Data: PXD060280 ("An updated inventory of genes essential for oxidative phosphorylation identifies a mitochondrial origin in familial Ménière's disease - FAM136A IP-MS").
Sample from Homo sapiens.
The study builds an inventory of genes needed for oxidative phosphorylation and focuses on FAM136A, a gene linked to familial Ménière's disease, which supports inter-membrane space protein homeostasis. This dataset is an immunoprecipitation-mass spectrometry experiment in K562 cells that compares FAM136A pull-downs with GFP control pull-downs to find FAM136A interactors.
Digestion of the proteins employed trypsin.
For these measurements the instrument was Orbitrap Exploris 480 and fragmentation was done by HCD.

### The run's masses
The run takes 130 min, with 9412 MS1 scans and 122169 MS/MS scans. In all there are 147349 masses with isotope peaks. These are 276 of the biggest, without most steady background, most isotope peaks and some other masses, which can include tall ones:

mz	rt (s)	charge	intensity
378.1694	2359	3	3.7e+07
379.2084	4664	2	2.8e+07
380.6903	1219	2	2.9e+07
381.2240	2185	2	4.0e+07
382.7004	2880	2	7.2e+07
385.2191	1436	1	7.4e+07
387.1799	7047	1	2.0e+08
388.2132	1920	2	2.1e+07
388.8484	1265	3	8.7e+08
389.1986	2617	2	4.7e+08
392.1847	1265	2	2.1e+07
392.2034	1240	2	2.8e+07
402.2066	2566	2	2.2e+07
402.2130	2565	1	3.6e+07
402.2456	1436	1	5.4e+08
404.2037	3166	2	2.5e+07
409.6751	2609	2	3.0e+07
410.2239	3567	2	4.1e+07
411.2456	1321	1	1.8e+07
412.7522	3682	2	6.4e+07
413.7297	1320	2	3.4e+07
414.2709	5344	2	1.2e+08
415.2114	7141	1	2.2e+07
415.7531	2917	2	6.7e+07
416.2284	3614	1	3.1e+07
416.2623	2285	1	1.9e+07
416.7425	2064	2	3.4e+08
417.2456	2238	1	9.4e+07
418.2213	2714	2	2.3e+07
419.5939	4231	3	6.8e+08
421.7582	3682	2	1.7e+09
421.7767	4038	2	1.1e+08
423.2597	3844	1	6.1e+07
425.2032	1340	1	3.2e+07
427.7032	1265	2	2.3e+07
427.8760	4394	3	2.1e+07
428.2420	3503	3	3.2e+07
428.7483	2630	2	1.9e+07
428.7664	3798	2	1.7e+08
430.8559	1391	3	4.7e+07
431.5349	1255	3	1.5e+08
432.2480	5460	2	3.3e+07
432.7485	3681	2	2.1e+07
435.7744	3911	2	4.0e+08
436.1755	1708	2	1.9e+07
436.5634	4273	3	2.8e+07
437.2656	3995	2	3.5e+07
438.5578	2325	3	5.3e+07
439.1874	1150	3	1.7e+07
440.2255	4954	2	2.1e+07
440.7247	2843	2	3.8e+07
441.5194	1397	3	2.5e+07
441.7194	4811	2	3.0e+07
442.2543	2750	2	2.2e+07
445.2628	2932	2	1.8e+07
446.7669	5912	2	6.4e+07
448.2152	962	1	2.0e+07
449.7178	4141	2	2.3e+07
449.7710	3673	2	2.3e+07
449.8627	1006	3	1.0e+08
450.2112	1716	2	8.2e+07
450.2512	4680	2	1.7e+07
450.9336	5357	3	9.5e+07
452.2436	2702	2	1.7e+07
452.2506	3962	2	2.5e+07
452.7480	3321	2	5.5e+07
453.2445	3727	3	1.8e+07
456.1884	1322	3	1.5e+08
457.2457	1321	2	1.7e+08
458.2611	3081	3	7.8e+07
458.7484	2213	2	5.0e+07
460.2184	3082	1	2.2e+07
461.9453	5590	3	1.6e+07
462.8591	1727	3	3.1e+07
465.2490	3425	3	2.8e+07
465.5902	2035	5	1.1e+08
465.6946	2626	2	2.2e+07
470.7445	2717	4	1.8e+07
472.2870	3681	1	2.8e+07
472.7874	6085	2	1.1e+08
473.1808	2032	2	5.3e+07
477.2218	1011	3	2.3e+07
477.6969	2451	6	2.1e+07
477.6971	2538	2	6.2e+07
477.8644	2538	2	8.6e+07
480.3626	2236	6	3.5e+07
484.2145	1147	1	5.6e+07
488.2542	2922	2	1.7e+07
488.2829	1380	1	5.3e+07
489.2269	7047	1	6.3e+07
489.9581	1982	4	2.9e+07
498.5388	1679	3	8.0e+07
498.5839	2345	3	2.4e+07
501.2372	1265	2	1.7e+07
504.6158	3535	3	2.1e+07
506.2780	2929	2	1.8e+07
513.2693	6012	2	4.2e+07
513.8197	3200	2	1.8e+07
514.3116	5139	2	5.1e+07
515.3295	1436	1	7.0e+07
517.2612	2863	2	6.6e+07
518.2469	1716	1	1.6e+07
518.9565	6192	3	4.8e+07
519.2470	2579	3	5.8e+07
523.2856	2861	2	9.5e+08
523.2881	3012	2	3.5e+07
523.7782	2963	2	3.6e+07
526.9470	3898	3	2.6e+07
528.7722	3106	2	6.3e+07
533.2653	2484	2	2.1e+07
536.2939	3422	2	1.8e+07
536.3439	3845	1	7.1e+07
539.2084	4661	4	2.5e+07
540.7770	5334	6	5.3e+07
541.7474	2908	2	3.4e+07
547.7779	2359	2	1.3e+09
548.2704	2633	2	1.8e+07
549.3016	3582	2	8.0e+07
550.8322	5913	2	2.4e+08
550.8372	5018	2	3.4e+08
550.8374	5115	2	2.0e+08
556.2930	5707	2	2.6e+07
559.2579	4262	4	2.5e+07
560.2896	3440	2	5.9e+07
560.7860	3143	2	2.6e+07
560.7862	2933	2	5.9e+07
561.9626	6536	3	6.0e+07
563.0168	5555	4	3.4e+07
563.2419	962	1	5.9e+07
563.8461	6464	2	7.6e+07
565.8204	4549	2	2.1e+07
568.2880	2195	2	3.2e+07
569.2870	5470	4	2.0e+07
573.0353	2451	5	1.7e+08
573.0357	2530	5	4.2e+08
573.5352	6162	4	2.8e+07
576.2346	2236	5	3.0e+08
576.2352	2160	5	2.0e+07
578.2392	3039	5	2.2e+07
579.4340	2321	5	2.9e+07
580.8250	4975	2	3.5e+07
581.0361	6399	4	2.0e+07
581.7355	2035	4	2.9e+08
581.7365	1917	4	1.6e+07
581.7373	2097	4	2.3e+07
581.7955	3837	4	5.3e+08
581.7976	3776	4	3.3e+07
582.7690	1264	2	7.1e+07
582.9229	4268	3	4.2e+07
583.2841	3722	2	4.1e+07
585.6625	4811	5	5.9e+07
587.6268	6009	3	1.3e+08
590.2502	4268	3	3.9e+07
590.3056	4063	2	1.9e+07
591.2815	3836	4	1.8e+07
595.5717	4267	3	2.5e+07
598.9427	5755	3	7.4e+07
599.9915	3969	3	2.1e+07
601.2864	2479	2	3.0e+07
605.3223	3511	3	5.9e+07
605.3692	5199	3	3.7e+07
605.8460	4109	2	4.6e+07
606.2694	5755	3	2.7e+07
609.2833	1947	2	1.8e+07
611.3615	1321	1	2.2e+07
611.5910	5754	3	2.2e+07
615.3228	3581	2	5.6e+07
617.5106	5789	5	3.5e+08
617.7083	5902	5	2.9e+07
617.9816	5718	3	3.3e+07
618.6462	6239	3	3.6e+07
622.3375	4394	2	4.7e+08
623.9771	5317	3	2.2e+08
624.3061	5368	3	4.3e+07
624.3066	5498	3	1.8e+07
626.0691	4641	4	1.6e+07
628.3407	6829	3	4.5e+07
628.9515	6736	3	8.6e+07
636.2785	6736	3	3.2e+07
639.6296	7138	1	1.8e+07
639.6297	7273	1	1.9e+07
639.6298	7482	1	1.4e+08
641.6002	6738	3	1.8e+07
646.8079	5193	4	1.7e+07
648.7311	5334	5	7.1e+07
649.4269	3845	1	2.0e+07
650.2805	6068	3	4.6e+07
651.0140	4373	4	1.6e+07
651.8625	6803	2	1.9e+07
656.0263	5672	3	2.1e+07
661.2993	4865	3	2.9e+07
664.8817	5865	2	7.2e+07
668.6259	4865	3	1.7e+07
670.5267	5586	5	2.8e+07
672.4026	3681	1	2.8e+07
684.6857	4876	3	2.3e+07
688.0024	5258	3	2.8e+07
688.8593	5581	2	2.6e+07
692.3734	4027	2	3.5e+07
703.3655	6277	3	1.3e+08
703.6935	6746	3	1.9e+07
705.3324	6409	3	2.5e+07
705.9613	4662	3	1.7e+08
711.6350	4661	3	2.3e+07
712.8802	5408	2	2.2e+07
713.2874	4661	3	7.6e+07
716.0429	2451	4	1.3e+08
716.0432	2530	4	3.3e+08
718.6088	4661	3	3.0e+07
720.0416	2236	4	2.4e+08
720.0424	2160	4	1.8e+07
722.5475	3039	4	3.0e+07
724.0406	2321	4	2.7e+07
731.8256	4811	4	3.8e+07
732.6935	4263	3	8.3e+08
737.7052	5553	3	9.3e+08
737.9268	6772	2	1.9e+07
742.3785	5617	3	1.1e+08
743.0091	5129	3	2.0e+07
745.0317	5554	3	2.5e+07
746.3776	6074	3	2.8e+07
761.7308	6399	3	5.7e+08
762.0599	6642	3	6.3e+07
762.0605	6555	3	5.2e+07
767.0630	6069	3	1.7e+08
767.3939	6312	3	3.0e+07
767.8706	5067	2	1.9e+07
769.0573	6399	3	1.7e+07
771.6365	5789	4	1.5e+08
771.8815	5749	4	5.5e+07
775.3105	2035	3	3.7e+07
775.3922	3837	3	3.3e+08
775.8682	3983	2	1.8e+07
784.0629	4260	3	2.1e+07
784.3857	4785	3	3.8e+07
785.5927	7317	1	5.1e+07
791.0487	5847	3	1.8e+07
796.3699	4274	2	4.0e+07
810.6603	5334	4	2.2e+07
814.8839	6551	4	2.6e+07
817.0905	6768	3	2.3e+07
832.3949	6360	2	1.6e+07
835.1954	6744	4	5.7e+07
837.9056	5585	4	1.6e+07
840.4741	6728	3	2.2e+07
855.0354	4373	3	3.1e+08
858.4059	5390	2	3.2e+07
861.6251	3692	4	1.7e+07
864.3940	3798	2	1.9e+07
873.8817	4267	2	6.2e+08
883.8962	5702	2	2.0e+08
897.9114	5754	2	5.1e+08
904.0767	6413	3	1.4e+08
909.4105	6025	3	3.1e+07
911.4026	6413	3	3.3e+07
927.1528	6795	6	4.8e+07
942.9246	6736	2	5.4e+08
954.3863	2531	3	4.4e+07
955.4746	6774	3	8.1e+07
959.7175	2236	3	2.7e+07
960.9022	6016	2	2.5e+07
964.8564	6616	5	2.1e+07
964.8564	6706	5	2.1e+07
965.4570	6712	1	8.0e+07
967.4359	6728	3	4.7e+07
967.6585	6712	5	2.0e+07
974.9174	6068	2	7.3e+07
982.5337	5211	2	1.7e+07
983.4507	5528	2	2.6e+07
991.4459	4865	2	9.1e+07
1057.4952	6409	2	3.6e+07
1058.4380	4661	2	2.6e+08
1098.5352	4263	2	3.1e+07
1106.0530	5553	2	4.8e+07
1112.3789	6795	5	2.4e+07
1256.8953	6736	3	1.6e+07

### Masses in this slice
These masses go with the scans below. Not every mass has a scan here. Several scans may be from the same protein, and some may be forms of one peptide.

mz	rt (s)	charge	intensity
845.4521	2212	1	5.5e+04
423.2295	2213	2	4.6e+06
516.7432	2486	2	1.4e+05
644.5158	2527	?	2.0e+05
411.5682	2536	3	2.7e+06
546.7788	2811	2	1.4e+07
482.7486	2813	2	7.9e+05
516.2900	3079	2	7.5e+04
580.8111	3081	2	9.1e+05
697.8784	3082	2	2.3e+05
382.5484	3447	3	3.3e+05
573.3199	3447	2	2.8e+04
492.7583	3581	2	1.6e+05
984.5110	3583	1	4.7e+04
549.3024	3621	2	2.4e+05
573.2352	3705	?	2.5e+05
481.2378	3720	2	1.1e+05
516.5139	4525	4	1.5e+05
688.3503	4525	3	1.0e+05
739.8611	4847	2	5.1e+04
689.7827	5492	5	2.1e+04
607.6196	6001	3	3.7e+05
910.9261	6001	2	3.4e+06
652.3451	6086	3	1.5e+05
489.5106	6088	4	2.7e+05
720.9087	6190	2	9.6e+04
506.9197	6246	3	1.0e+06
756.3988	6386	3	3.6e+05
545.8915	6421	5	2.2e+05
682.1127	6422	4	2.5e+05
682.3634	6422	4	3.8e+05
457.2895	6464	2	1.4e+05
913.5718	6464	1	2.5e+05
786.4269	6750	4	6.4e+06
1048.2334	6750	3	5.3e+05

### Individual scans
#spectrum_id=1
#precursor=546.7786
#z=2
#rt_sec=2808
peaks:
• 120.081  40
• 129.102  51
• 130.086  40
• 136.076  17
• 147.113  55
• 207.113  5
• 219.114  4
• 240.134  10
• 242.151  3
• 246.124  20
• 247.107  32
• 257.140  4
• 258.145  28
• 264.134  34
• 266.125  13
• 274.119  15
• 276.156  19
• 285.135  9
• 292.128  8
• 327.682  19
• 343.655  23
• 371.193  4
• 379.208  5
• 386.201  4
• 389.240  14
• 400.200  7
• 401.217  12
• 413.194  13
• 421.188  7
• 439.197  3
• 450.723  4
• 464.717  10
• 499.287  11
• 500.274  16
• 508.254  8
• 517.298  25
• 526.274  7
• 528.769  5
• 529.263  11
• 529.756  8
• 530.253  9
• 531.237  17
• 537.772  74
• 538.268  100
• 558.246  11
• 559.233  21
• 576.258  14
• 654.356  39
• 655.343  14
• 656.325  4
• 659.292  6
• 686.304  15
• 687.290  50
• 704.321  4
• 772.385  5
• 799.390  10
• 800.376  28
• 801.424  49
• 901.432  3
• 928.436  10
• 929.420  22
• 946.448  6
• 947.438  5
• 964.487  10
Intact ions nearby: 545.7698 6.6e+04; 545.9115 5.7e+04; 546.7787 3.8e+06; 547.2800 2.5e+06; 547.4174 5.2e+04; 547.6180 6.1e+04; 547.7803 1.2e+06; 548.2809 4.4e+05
Putative peptide: QYFHQLEK
Estimated confidence: almost certain, 99%
Source protein: Leucine-rich PPR motif-containing protein, mitochondrial (LRPPRC, P42704)
Assignments: 120.081: Imm-F, 129.102: y1-H2O, 130.086: y1-NH3, 136.076: Imm-Y, 147.113: y1, 242.151: int QL, 257.140: int FH-CO, 258.145: y2-H2O, 264.134: a2, 266.125: int HQ, 274.119: b2-H2O, 276.156: y2, 285.135: int FH, 292.128: b2, 327.682: y5++, 343.655: b5-H2O++, 371.193: int QLE, 379.208: int HQL, 389.240: y3, 400.200: b6-H2O++, 401.217: y6++, 413.194: int FHQ, 421.188: b3-H2O, 439.197: b3, 464.717: b7-H2O++, 499.287: y4-H2O, 500.274: y4-NH3, 508.254: int HQLE, 517.298: y4, 526.274: int FHQL, 537.772: precursor-H2O++, 538.268: precursor-NH3++, 558.246: b4-H2O, 559.233: b4-NH3, 576.258: b4, 654.356: y5, 686.304: b5-H2O, 687.290: b5-NH3, 704.321: b5, 799.390: b6-H2O, 800.376: b6-NH3, 801.424: y6, 928.436: b7-H2O, 929.420: b7-NH3, 946.448: b7, 964.487: y7

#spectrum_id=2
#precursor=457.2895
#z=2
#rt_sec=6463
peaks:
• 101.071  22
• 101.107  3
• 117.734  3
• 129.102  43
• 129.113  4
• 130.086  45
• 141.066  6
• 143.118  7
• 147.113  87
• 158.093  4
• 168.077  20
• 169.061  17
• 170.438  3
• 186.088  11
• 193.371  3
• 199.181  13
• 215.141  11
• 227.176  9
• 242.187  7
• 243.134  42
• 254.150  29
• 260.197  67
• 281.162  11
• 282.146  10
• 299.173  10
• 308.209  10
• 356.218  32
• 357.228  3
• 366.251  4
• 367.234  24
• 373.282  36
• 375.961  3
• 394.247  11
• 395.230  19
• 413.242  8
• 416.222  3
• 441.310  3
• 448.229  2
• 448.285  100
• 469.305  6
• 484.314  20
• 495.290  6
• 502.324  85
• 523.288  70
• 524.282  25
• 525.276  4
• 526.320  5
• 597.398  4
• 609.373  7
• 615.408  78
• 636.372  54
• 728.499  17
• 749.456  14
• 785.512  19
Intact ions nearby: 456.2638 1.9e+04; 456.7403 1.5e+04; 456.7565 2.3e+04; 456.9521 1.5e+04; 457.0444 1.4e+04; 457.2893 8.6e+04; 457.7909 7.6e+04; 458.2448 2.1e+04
Putative peptide: QGIIEILK
Estimated confidence: almost certain, 99%
Source protein: Leucine-rich PPR motif-containing protein, mitochondrial (LRPPRC, P42704) (or a close relative)
Assignments: 101.071: a1, 101.107: Imm-K, 129.102: y1-H2O, 130.086: y1-NH3, 147.113: y1, 158.093: a2, 168.077: b2-H2O, 169.061: b2-NH3, 186.088: b2, 199.181: int II-CO, 215.141: int IE-CO, 227.176: int II, 242.187: y2-H2O, 243.134: int IE, 260.197: y2, 281.162: b3-H2O, 282.146: b3-NH3, 299.173: b3, 308.209: y5++, 356.218: int IIE, 373.282: y3, 394.247: b4-H2O, 395.230: b4-NH3, 413.242: int GIIE, 448.285: precursor-H2O++, 469.305: int IIEI, 484.314: y4-H2O, 502.324: y4, 523.288: b5-H2O, 597.398: y5-H2O, 615.408: y5, 636.372: b6-H2O, 728.499: y6, 749.456: b7-H2O, 785.512: y7

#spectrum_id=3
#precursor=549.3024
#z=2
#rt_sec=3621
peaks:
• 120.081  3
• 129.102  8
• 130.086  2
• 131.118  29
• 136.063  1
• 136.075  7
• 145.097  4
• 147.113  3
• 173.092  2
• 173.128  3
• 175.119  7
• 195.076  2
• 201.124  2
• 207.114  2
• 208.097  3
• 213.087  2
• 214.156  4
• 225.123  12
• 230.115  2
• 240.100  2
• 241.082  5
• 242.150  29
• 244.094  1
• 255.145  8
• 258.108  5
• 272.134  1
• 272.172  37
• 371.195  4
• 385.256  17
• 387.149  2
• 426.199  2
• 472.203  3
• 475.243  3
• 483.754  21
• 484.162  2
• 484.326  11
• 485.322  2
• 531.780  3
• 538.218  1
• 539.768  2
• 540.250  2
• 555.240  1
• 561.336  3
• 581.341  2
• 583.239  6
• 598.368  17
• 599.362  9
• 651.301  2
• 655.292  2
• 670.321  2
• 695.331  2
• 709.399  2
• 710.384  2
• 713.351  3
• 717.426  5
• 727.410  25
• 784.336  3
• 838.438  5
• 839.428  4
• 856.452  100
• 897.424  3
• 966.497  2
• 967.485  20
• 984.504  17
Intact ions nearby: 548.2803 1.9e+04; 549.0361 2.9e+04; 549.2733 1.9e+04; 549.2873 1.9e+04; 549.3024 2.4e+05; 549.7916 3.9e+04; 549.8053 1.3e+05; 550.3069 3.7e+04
Putative peptide: IQEENVIPR
Estimated confidence: almost certain, 99%
Source protein: Leucine-rich PPR motif-containing protein, mitochondrial (LRPPRC, P42704)
Assignments: 175.119: y1, 214.156: a2, 225.123: b2-NH3, 230.115: int QE-CO, 240.100: int QE-H2O, 242.150: b2, 244.094: int EN, 255.145: y2-NH3, 258.108: int QE, 272.172: y2, 371.195: b3, 385.256: y3, 387.149: int QEE, 472.203: int EENV, 483.754: y8-H2O++, 484.326: y4, 581.341: y5-NH3, 598.368: y5, 695.331: b6-H2O, 709.399: y6-H2O, 710.384: y6-NH3, 713.351: b6, 727.410: y6, 838.438: y7-H2O, 839.428: y7-NH3, 856.452: y7, 966.497: y8-H2O, 967.485: y8-NH3, 984.504: y8

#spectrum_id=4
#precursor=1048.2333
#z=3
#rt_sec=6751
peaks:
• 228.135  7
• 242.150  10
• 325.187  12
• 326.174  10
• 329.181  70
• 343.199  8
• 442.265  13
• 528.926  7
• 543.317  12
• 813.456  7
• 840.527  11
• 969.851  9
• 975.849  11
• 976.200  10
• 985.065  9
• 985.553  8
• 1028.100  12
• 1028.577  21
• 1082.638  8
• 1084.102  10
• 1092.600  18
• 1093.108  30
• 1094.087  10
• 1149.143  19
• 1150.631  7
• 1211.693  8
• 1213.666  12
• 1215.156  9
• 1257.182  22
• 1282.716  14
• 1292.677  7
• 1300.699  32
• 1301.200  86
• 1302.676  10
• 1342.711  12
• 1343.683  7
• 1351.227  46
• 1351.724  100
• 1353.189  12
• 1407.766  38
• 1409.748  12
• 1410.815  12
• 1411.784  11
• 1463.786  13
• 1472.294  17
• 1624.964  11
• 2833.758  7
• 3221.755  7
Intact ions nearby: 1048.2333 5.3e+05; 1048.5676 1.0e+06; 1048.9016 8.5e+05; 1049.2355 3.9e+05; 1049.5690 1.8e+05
Putative peptide: TVQLTSSELESTLETLKAENQPIRDVLK
Estimated confidence: highly likely, 90%
Source protein: Leucine-rich PPR motif-containing protein, mitochondrial (LRPPRC, P42704)
Assignments: 228.135: int VQ, 242.150: int QL, 325.187: int QLT-H2O, 329.181: b3, 343.199: int QLT, 442.265: b4, 543.317: b5, 840.527: y7, 1082.638: y9, 1092.600: y19++, 1093.108: y19++ isotope, 1149.143: y20++, 1213.666: y21++, 1257.182: y22++, 1282.716: y11, 1300.699: y23++, 1301.200: y23++ isotope, 1342.711: y24-NH3++, 1351.227: y24++, 1351.724: y24++ isotope, 1407.766: y25++, 1410.815: y12

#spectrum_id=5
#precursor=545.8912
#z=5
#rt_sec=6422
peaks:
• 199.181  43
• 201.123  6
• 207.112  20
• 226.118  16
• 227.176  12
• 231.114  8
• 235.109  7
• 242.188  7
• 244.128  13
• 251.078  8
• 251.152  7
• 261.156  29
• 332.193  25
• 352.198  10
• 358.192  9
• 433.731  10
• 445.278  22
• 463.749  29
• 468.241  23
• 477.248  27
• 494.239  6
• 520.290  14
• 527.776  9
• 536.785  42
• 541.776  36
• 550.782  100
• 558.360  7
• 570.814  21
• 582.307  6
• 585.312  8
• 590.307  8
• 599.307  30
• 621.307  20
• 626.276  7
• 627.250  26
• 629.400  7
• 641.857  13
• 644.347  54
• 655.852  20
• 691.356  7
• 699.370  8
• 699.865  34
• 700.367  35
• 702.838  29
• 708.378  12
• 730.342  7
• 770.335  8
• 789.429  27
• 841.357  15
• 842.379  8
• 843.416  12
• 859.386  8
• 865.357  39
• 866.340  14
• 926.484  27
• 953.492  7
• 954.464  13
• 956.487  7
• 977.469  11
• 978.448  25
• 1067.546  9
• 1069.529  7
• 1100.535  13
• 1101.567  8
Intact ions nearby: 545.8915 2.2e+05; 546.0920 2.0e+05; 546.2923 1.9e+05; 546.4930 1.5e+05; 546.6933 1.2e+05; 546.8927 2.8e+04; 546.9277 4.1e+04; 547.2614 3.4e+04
Putative peptide: LKEVQMHSFPLQFTLHC[Carbamidomethyl]ALLANK
Estimated confidence: almost certain, 99%
Source protein: Leucine-rich PPR motif-containing protein, mitochondrial (LRPPRC, P42704)
Assignments: 199.181: int LL-CO, 207.112: int SF-CO, 227.176: int LL, 235.109: int SF, 242.188: b2, 244.128: y2-NH3, 251.152: int LH, 261.156: y2, 332.193: y3, 352.198: int TLH, 433.731: b7++, 445.278: y4, 463.749: y8++, 468.241: b8-H2O++, 477.248: b8++, 520.290: y9++, 541.776: b9-H2O++, 550.782: b9++, 558.360: y5, 570.814: y10++, 590.307: b10-H2O++, 599.307: b10++, 629.400: y6, 644.347: y11++, 655.852: b11++, 699.370: y12-H2O++, 699.865: y12-NH3++, 700.367: y12-NH3++ isotope, 708.378: y12++, 789.429: y7, 926.484: y8, 953.492: b8

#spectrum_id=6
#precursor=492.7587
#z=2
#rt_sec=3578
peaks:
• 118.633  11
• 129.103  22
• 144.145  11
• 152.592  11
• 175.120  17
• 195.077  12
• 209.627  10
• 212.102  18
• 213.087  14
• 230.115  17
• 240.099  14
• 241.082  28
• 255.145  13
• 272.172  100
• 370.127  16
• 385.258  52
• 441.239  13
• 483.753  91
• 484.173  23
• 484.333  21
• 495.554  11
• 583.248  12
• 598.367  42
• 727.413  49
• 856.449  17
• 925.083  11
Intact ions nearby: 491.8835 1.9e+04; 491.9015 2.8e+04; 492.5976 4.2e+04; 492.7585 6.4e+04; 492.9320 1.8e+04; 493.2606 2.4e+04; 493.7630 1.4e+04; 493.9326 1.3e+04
Relative to scan 3, this peptide measures about 113.09 Da lighter. The peaks in common include scan 3's y1, y2, y3, y4, y5, y6 and y7.
Putative peptide: QEENVIPR
Estimated confidence: almost certain, 99%
Source protein: Leucine-rich PPR motif-containing protein, mitochondrial (LRPPRC, P42704)
Assignments: 175.120: y1, 230.115: a2, 240.099: b2-H2O, 241.082: b2-NH3, 255.145: y2-NH3, 272.172: y2, 370.127: b3-NH3, 385.258: y3, 483.753: precursor-H2O++, 484.173: b4-NH3, 484.333: y4, 598.367: y5, 727.413: y6, 856.449: y7

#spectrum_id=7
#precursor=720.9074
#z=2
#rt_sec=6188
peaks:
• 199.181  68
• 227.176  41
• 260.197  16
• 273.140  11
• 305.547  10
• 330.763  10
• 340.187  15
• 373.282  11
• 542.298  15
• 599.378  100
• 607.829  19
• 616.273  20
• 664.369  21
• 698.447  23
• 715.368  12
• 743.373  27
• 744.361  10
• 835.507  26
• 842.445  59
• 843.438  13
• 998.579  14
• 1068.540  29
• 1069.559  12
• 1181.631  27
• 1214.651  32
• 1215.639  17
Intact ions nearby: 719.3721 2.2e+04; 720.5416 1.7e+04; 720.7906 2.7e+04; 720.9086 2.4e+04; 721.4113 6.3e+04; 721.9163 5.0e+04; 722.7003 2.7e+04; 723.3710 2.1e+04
Putative peptide: LLESYHVPELIK
Estimated confidence: almost certain, 99%
Source protein: Leucine-rich PPR motif-containing protein, mitochondrial (LRPPRC, P42704)
Assignments: 199.181: a2, 227.176: b2, 260.197: y2, 340.187: int PEL, 373.282: y3, 599.378: y5, 607.829: y10++, 664.369: y11++, 698.447: y6, 743.373: b6, 835.507: y7, 842.445: b7, 998.579: y8, 1068.540: b9, 1181.631: b10, 1214.651: y10

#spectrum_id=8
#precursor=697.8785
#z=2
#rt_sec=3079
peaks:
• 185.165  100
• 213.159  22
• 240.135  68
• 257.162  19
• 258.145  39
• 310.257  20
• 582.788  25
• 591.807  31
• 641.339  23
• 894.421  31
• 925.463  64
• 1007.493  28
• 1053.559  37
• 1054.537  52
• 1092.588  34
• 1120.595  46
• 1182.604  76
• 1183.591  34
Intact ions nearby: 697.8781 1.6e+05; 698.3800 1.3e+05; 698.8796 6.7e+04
Putative peptide: LVEKGETDLIQK, carrying a sodium ion in place of a proton (+21.982 Da) at an undetermined site
Estimated confidence: highly likely, 90%
Source protein: Leucine-rich PPR motif-containing protein, mitochondrial (LRPPRC, P42704)
Assignments: 185.165: a2, 213.159: b2, 257.162: y2-H2O, 258.145: y2-NH3, 591.807: y10++, 641.339: y11++, 894.421: b8, 925.463: y8, 1007.493: b9, 1053.559: y9, 1092.588: a10, 1120.595: b10, 1182.604: y10

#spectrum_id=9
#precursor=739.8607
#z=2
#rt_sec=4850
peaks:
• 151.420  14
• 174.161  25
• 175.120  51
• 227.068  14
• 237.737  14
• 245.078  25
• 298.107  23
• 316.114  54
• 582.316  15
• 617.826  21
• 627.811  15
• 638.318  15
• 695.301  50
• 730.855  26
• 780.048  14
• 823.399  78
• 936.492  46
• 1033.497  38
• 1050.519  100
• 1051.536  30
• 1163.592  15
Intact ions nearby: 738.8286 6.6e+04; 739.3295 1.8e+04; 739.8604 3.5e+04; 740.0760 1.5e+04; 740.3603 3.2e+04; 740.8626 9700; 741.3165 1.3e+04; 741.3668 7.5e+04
Putative peptide: EDALNLKEEFDR
Estimated confidence: almost certain, 99%
Source protein: Leucine-rich PPR motif-containing protein, mitochondrial (LRPPRC, P42704)
Assignments: 175.120: y1, 227.068: b2-H2O, 245.078: b2, 298.107: b3-H2O, 316.114: b3, 582.316: y9++, 617.826: y10++, 638.318: b6-H2O, 695.301: y5, 730.855: precursor-H2O++, 823.399: y6, 936.492: y7, 1033.497: y8-NH3, 1050.519: y8, 1163.592: y9

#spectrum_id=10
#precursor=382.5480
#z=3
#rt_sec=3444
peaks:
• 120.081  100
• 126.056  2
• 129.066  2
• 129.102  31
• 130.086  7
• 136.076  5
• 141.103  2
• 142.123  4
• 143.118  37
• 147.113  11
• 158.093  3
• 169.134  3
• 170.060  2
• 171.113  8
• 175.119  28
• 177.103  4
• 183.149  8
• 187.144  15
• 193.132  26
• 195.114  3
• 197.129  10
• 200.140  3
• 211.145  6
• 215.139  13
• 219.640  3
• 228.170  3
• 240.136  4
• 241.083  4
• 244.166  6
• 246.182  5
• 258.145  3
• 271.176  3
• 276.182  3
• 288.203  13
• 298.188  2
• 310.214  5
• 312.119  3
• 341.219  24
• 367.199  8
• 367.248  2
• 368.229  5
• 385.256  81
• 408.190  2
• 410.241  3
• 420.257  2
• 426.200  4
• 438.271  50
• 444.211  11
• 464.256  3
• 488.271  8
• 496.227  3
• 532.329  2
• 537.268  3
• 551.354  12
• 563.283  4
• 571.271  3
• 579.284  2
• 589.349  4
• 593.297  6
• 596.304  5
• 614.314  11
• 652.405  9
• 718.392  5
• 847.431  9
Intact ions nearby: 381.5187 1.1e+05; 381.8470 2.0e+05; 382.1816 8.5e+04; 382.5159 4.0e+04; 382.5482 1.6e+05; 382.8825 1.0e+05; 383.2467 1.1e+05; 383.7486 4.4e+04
Putative peptide: AVKEEGFPIR
Estimated confidence: almost certain, 99%
Source protein: Leucine-rich PPR motif-containing protein, mitochondrial (LRPPRC, P42704)
Assignments: 120.081: Imm-F, 141.103: b3-H2O++, 143.118: a2, 158.093: y1-NH3, 171.113: b2, 175.119: y1, 183.149: int PI-CO, 193.132: y3++, 211.145: int PI, 228.170: int VK, 240.136: int KE-H2O, 258.145: int KE, 271.176: y2-NH3, 288.203: y2, 367.248: y3-H2O, 368.229: y3-NH3, 385.256: y3, 410.241: b4-H2O, 444.211: int KEEG, 488.271: y8++, 532.329: y4, 589.349: y5, 596.304: b6-H2O, 614.314: b6, 718.392: y6, 847.431: y7

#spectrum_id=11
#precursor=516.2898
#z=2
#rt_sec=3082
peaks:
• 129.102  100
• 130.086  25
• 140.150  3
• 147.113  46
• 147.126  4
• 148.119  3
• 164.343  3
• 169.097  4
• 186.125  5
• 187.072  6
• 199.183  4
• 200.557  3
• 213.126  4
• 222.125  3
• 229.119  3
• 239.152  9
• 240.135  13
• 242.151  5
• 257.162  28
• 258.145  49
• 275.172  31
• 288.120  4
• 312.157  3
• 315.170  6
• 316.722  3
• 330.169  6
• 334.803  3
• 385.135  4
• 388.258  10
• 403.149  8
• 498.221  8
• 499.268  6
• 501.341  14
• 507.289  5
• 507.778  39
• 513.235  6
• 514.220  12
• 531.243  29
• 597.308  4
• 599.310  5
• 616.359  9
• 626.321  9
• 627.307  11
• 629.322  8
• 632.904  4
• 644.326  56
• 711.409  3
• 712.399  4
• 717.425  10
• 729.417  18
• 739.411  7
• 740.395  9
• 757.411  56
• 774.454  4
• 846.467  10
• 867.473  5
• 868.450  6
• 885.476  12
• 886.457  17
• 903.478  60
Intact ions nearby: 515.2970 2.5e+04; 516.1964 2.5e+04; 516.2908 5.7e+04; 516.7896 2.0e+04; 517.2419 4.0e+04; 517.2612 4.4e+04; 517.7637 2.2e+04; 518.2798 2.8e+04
Compared with scan 8, this peptide measures about 363.18 Da lighter. Shifted by that mass: that scan's b8 to 531.243 (b5 here), b9 to 644.326 (b6 here), b10 to 757.411 (b7 here).
Putative peptide: KGETDLIQK
Estimated confidence: almost certain, 99%
Source protein: Leucine-rich PPR motif-containing protein, mitochondrial (LRPPRC, P42704)
Assignments: 129.102: y1-H2O, 130.086: y1-NH3, 147.113: y1, 169.097: b2-NH3, 186.125: b2, 187.072: int GE, 229.119: int DL, 242.151: int IQ, 257.162: y2-H2O, 258.145: y2-NH3, 275.172: y2, 288.120: int GET, 312.157: int TDL-H2O, 315.170: b3, 330.169: int TDL, 388.258: y3, 403.149: int GETD, 501.341: y4, 507.289: precursor-H2O++, 507.778: precursor-NH3++, 513.235: b5-H2O, 514.220: b5-NH3, 531.243: b5, 616.359: y5, 626.321: b6-H2O, 627.307: b6-NH3, 644.326: b6, 717.425: y6, 729.417: a7, 739.411: b7-H2O, 740.395: b7-NH3, 757.411: b7, 846.467: y7, 867.473: b8-H2O, 868.450: b8-NH3, 885.476: b8, 886.457: y8-NH3, 903.478: y8

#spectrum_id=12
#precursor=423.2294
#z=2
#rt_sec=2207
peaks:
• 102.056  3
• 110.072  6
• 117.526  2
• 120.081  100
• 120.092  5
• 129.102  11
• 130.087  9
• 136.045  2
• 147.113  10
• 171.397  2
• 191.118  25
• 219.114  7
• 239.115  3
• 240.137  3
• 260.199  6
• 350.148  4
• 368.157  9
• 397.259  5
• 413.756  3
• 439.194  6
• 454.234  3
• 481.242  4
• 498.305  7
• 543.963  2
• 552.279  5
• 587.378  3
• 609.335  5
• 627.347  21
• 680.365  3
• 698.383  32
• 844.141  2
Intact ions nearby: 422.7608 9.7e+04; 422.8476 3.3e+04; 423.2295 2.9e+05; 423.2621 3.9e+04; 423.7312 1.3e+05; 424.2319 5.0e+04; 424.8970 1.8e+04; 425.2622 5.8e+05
Putative peptide: FAETHIK
Estimated confidence: almost certain, 99%
Source protein: Leucine-rich PPR motif-containing protein, mitochondrial (LRPPRC, P42704)
Assignments: 102.056: Imm-E, 110.072: Imm-H, 120.081: Imm-F, 129.102: y1-H2O, 130.087: y1-NH3, 147.113: y1, 191.118: a2, 219.114: b2, 239.115: int TH, 260.199: y2, 350.148: int ETH-H2O, 368.157: int ETH, 397.259: y3, 439.194: int AETH, 481.242: int ETHI, 498.305: y4, 609.335: y5-H2O, 627.347: y5, 698.383: y6

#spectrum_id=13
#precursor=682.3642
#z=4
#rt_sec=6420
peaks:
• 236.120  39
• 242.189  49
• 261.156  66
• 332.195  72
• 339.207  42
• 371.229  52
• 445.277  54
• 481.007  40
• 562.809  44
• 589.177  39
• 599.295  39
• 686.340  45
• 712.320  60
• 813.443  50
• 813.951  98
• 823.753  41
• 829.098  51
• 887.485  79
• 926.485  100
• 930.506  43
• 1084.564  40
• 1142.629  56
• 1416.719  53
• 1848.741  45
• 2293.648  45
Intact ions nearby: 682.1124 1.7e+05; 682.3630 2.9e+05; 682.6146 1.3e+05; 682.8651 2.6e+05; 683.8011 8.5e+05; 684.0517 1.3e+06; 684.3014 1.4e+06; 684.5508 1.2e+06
Putative peptide: LKEVQMHSFPLQFTLHC[Carbamidomethyl]ALLANK as its M+1 isotope
Estimated confidence: highly likely, 90%
Source protein: Leucine-rich PPR motif-containing protein, mitochondrial (LRPPRC, P42704)
Assignments: 242.189: b2, 261.156: y2, 332.195: y3, 371.229: b3, 445.277: y4, 813.443: y14++, 813.951: y14++ isotope, 926.485: y8, 930.506: y16++, 1084.564: b18++

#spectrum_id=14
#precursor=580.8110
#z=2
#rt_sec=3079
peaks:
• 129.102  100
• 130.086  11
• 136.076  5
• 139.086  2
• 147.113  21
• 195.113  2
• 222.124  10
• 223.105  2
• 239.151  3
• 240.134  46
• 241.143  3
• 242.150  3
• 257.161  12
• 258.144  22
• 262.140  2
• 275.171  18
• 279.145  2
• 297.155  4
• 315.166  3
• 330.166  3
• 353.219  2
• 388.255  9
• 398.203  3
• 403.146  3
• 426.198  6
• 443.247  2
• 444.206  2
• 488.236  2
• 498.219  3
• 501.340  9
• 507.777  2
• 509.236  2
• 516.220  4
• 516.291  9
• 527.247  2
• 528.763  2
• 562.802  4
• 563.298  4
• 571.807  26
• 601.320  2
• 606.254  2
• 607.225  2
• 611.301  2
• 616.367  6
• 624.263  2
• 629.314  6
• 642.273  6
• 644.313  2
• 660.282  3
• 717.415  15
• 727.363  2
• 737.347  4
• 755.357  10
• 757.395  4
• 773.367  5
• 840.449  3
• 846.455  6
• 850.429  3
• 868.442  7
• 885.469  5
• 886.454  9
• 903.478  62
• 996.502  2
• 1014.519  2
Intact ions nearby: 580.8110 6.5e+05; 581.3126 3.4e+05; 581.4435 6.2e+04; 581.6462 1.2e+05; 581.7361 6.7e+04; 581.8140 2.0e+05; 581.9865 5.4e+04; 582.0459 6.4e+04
Against scan 11, the neutral mass is about 129.04 Da heavier. The peaks in common include that scan's y1, y2, y3, y4, y5, y6, y7 and y8. Shifted by that mass: scan 11's b2 to 315.166 (b3 here), b3 to 444.206 (b4 here), b5 to 660.282 (b6 here), b6 to 773.367 (b7 here), b7 to 886.454 (b8 here).
Putative peptide: EKGETDLIQK
Estimated confidence: almost certain, 99%
Source protein: Leucine-rich PPR motif-containing protein, mitochondrial (LRPPRC, P42704)
Assignments: 129.102: y1-H2O, 130.086: y1-NH3, 147.113: y1, 240.134: b2-H2O, 242.150: int IQ, 257.161: y2-H2O, 258.144: b2, 275.171: y2, 297.155: b3-H2O, 315.166: b3, 330.166: int TDL, 388.255: y3, 403.146: int GETD, 426.198: b4-H2O, 443.247: int TDLI, 444.206: b4, 501.340: y4, 507.777: y9-NH3++, 516.291: y9++, 527.247: b5-H2O, 571.807: precursor-H2O++, 616.367: y5, 642.273: b6-H2O, 660.282: b6, 717.415: y6, 755.357: b7-H2O, 773.367: b7, 846.455: y7, 868.442: b8-H2O, 885.469: y8-H2O, 886.454: b8, 903.478: y8, 996.502: b9-H2O, 1014.519: b9

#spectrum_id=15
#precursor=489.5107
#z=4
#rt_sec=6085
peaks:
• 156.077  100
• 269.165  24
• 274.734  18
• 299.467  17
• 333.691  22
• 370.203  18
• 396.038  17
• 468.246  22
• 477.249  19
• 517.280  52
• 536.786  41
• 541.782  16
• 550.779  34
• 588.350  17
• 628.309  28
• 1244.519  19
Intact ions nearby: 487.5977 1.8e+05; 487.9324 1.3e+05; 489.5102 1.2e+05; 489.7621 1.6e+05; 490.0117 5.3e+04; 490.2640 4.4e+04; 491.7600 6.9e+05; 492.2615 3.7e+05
Compared with scan 5, this peptide measures about 770.41 Da lighter. Shared peaks include that scan's b8++ and b9++. Moved by the same mass: that scan's y8 to 156.077 (y1 here).
Putative peptide: LKEVQMHSFPLQFTLH
Estimated confidence: highly likely, 90%
Source protein: Leucine-rich PPR motif-containing protein, mitochondrial (LRPPRC, P42704)
Assignments: 156.077: y1, 269.165: y2, 370.203: y3, 468.246: b8-H2O++, 477.249: b8++, 517.280: y4, 536.786: y9-NH3++, 541.782: b9-H2O++, 550.779: b9++, 628.309: y5-NH3

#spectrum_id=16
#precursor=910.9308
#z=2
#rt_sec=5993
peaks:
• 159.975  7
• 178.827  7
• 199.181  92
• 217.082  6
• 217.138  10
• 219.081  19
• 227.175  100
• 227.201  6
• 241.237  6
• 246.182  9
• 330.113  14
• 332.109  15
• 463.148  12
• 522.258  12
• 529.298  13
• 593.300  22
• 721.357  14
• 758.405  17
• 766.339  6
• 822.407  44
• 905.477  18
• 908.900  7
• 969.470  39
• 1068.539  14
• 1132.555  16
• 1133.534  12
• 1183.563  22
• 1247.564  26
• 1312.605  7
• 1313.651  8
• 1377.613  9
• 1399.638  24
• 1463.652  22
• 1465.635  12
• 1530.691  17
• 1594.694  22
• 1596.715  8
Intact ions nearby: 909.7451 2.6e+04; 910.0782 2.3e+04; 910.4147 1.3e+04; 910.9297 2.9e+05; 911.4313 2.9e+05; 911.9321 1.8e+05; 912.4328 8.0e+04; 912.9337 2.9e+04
Putative peptide: LLMSEDYFTQAM[Oxidation]EVK
Estimated confidence: almost certain, 99%
Source protein: Leucine-rich PPR motif-containing protein, mitochondrial (LRPPRC, P42704)
Assignments: 199.181: a2, 217.082: int SE, 219.081: int MS, 227.175: b2, 246.182: y2, 332.109: int SED, 522.258: y4, 529.298: y5-CH4SO, 593.300: y5, 721.357: y6, 758.405: y7-CH4SO, 822.407: y7, 905.477: y8-CH4SO, 969.470: y8, 1068.539: y9-CH4SO, 1132.555: y9, 1183.563: y10-CH4SO, 1247.564: y10, 1312.605: y11-CH4SO, 1399.638: y12-CH4SO, 1463.652: y12, 1530.691: y13-CH4SO, 1594.694: y13

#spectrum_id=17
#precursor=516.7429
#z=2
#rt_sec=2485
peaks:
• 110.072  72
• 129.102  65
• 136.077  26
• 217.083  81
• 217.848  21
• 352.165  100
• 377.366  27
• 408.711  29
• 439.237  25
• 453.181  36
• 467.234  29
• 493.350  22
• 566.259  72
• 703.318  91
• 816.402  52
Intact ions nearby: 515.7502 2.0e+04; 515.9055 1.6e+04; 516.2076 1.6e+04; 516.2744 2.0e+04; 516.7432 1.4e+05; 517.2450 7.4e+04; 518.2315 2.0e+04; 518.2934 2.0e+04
Putative peptide: SELHLM[Dioxidation]DR
Estimated confidence: more likely than not, 80%
Source protein: Leucine-rich PPR motif-containing protein, mitochondrial (LRPPRC, P42704), if the peptide is right
Assignments: 110.072: Imm-H, 217.083: b2, 352.165: y5++, 408.711: y6++, 453.181: y3, 467.234: b4, 566.259: y4, 703.318: y5, 816.402: y6

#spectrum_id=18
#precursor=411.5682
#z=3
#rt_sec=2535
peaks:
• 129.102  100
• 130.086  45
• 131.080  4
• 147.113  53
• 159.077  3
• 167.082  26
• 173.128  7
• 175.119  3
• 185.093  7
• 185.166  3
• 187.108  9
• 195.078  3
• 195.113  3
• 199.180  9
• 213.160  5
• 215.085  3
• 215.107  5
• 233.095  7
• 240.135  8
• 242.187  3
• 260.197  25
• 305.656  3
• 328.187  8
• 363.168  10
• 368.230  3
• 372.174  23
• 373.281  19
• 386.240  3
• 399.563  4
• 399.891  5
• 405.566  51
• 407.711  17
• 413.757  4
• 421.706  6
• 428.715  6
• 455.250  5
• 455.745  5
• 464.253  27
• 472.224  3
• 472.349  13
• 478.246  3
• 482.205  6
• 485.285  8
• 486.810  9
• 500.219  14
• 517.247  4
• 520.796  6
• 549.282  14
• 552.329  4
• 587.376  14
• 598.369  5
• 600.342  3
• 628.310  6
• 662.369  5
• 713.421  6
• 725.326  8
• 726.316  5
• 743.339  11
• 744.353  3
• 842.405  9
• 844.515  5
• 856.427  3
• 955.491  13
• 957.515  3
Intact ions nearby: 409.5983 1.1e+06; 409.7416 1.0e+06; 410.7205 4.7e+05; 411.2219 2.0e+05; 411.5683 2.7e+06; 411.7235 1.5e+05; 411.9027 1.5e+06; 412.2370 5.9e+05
Putative peptide: EMKEKDVLIK
Estimated confidence: almost certain, 99%
Source protein: Leucine-rich PPR motif-containing protein, mitochondrial (LRPPRC, P42704)
Assignments: 129.102: y1-H2O, 130.086: y1-NH3, 147.113: y1, 185.166: int VL-CO, 213.160: int VL, 233.095: a2, 242.187: y2-H2O, 260.197: y2, 328.187: int DVL, 368.230: int KEK-H2O, 372.174: b6-H2O++, 373.281: y3, 386.240: int KEK, 405.566: precursor-H2O+++, 413.757: y7-H2O++, 421.706: b7-H2O++, 472.349: y4, 478.246: b8-H2O++, 486.810: y8++, 500.219: b4-H2O, 552.329: y9++, 587.376: y5, 628.310: b5-H2O, 743.339: b6-H2O, 842.405: b7-H2O, 844.515: y7, 955.491: b8-H2O

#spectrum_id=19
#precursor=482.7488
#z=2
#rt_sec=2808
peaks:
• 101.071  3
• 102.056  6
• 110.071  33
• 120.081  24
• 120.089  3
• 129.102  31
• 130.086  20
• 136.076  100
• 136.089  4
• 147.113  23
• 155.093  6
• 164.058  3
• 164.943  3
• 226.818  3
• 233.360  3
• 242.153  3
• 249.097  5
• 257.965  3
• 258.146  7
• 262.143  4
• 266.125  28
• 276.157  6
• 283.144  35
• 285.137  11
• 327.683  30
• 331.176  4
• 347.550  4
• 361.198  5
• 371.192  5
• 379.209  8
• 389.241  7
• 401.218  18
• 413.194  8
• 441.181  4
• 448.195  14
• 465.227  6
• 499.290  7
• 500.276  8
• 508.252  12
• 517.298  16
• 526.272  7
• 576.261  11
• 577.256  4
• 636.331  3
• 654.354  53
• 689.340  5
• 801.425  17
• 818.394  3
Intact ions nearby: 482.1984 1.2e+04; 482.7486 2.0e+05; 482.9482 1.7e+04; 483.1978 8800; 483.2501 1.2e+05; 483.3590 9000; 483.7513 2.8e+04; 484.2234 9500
Relative to scan 1, this peptide measures about 128.06 Da lighter. The two peak together, so the shorter may have broken off the longer in the ion source. Recurring here: scan 1's y1, y2, y3, y4, y5, y5++, y6 and y6++. Shifted by that mass: that scan's b4 to 448.195 (b3 here), b5 to 576.261 (b4 here), b7 to 818.394 (b6 here).
Putative peptide: YFHQLEK
Estimated confidence: almost certain, 99%
Source protein: Leucine-rich PPR motif-containing protein, mitochondrial (LRPPRC, P42704)
Assignments: 101.071: Imm-Q, 102.056: Imm-E, 110.071: Imm-H, 120.081: Imm-F, 129.102: y1-H2O, 130.086: y1-NH3, 136.076: Imm-Y, 147.113: y1, 242.153: int QL, 258.146: y2-H2O, 266.125: int HQ, 276.157: y2, 283.144: a2, 285.137: int FH, 327.683: y5++, 371.192: int QLE, 379.209: int HQL, 389.241: y3, 401.218: y6++, 413.194: int FHQ, 448.195: b3, 499.290: y4-H2O, 500.276: y4-NH3, 508.252: int HQLE, 517.298: y4, 576.261: b4, 654.354: y5, 689.340: b5, 801.425: y6, 818.394: b6

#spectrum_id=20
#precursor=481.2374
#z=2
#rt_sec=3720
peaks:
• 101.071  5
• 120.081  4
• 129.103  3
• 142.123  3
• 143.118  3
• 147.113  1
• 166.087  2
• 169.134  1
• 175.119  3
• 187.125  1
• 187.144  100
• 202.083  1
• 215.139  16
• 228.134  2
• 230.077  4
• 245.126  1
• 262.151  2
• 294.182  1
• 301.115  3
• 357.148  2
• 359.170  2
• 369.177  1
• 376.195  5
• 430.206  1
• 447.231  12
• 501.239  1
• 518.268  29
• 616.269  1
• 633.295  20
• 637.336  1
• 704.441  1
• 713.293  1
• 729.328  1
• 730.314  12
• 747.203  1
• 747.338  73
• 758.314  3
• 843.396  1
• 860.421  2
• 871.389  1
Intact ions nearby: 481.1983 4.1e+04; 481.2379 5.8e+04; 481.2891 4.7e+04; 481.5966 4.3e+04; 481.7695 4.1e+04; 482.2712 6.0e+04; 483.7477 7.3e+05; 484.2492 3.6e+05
Putative peptide: TLNDAANSR
Estimated confidence: almost certain, 99%
Source protein: Leucine-rich PPR motif-containing protein, mitochondrial (LRPPRC, P42704)
Assignments: 175.119: y1, 187.144: a2, 202.083: int NS, 215.139: b2, 228.134: int LN, 230.077: int ND, 245.126: y2-NH3, 262.151: y2, 301.115: int NDA, 359.170: y3-NH3, 376.195: y3, 430.206: y4-NH3, 447.231: y4, 501.239: y5-NH3, 518.268: y5, 616.269: y6-NH3, 633.295: y6, 729.328: y7-H2O, 730.314: y7-NH3, 747.338: y7, 843.396: y8-NH3, 860.421: y8

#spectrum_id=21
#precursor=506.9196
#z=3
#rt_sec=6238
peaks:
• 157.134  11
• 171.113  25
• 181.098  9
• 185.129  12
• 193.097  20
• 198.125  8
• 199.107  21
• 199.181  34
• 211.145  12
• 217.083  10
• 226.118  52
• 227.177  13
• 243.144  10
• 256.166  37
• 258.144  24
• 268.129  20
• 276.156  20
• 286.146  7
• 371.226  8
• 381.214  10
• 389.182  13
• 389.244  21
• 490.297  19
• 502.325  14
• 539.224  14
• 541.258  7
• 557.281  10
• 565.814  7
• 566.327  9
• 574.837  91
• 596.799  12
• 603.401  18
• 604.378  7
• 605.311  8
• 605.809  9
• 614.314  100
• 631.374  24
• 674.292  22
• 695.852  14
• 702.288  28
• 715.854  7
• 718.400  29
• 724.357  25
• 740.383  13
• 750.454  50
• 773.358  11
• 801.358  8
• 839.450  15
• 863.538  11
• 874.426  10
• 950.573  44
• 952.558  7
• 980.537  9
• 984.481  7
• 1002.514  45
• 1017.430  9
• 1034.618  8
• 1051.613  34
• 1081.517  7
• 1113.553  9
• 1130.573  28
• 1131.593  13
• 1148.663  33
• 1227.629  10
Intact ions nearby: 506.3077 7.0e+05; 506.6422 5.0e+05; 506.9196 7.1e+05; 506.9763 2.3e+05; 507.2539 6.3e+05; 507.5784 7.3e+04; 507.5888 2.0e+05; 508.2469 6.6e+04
Putative peptide: not identified

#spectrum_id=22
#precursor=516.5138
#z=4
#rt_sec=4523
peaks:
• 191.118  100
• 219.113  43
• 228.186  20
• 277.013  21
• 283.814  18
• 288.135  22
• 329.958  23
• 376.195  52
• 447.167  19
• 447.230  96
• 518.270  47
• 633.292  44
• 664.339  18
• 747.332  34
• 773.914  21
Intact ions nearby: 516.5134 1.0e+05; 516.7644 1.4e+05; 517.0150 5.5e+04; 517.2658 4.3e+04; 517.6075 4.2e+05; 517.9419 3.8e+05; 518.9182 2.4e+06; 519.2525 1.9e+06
Against scan 20, this peptide measures about 1101.57 Da heavier. The peaks in common include that scan's y3, y4, y5, y6 and y7.
Putative peptide: AFAETHIKGFTLNDAANSR
Estimated confidence: highly likely, 90%
Source protein: Leucine-rich PPR motif-containing protein, mitochondrial (LRPPRC, P42704)
Assignments: 191.118: a2, 219.113: b2, 376.195: y3, 447.230: y4, 518.270: y5, 633.292: y6, 747.332: y7

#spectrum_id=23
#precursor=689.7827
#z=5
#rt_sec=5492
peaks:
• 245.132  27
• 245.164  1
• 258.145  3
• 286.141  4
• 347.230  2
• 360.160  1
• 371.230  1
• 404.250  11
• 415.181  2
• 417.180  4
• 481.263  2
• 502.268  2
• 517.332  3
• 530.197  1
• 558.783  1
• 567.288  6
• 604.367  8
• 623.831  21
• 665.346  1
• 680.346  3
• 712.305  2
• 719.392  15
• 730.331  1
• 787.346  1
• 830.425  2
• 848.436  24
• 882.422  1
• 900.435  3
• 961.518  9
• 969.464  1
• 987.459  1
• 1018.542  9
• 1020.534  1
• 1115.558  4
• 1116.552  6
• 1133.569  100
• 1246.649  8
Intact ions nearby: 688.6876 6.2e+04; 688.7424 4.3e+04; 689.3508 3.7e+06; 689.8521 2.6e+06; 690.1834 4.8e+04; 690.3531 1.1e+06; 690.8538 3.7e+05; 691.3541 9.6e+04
Putative peptide: VIQALAMKGDVENIEVVQKMLN[Deamidated]GLEDSIGLSK as its M+2 isotope
Estimated confidence: highly likely, 90%
Source protein: Leucine-rich PPR motif-containing protein, mitochondrial (LRPPRC, P42704)
Assignments: 245.132: int ML, 258.145: int SIG, 286.141: int LN[Deamidated]G, 347.230: y3, 360.160: int MLN[Deamidated], 371.230: int SIGL, 404.250: y4, 415.181: int N[Deamidated]GLE, 417.180: int MLN[Deamidated]G, 481.263: y9++, 517.332: y5, 567.288: y11++, 604.367: y6, 623.831: y12++, 680.346: y13-H2O++, 719.392: y7, 830.425: y8-H2O, 848.436: y8, 961.518: y9, 1018.542: y10, 1115.558: y11-H2O, 1116.552: y11-NH3, 1133.569: y11, 1246.649: y12

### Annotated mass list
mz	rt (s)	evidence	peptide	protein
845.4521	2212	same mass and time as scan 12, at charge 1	FAETHIK	LRPPRC
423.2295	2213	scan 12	FAETHIK	LRPPRC
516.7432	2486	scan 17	SELHLM[Dioxidation]DR (uncertain)	LRPPRC, if the peptide is right
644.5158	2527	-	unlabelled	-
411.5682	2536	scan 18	EMKEKDVLIK	LRPPRC
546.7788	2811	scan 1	QYFHQLEK	LRPPRC
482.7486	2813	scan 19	YFHQLEK	LRPPRC
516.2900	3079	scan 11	KGETDLIQK	LRPPRC
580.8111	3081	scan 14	EKGETDLIQK	LRPPRC
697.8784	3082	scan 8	LVEKGETDLIQK, carrying a sodium ion in place of a proton (+21.982 Da) at an undetermined site	LRPPRC
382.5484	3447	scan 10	AVKEEGFPIR	LRPPRC
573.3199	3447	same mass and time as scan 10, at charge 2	AVKEEGFPIR	LRPPRC
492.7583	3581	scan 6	QEENVIPR	LRPPRC
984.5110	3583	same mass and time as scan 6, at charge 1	QEENVIPR	LRPPRC
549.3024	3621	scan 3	IQEENVIPR	LRPPRC
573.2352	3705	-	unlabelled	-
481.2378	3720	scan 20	TLNDAANSR	LRPPRC
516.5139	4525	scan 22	AFAETHIKGFTLNDAANSR	LRPPRC
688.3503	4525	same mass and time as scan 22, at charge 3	AFAETHIKGFTLNDAANSR	LRPPRC
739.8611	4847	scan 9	EDALNLKEEFDR	LRPPRC
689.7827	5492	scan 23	VIQALAMKGDVENIEVVQKMLN[Deamidated]GLEDSIGLSK as its M+2 isotope	LRPPRC
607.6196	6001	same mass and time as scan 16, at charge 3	LLMSEDYFTQAM[Oxidation]EVK	LRPPRC
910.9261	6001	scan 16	LLMSEDYFTQAM[Oxidation]EVK	LRPPRC
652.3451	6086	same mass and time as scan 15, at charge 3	LKEVQMHSFPLQFTLH	LRPPRC
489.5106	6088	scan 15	LKEVQMHSFPLQFTLH	LRPPRC
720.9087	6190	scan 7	LLESYHVPELIK	LRPPRC
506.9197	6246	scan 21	unlabelled	-
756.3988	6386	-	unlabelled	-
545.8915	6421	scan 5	LKEVQMHSFPLQFTLHC[Carbamidomethyl]ALLANK	LRPPRC
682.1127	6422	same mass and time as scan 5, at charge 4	LKEVQMHSFPLQFTLHC[Carbamidomethyl]ALLANK	LRPPRC
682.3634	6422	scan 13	LKEVQMHSFPLQFTLHC[Carbamidomethyl]ALLANK as its M+1 isotope	LRPPRC
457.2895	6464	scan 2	QGIIEILK	LRPPRC (or a close relative)
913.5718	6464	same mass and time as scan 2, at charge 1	QGIIEILK	LRPPRC (or a close relative)
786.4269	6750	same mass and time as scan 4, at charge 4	TVQLTSSELESTLETLKAENQPIRDVLK	LRPPRC
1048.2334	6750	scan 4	TVQLTSSELESTLETLKAENQPIRDVLK	LRPPRC

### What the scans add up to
- Scans 1, 2, 3, 4, 5, 6, 7, 8, 9, 10, 11, 12, 13, 14, 15, 16, 18, 19, 20, 22 and 23: 20 peptides of Leucine-rich PPR motif-containing protein, mitochondrial (LRPPRC, P42704). These scans cover residues 397-419, 429-438, 456-463, 606-613, 629-640, 656-683, 728-739, 773-782, 865-876, 981-989, 1076-1109 and 1145-1176 of its 1394 residues. 1 of the peptides could also come from a close relative. Scan 17 may belong here too.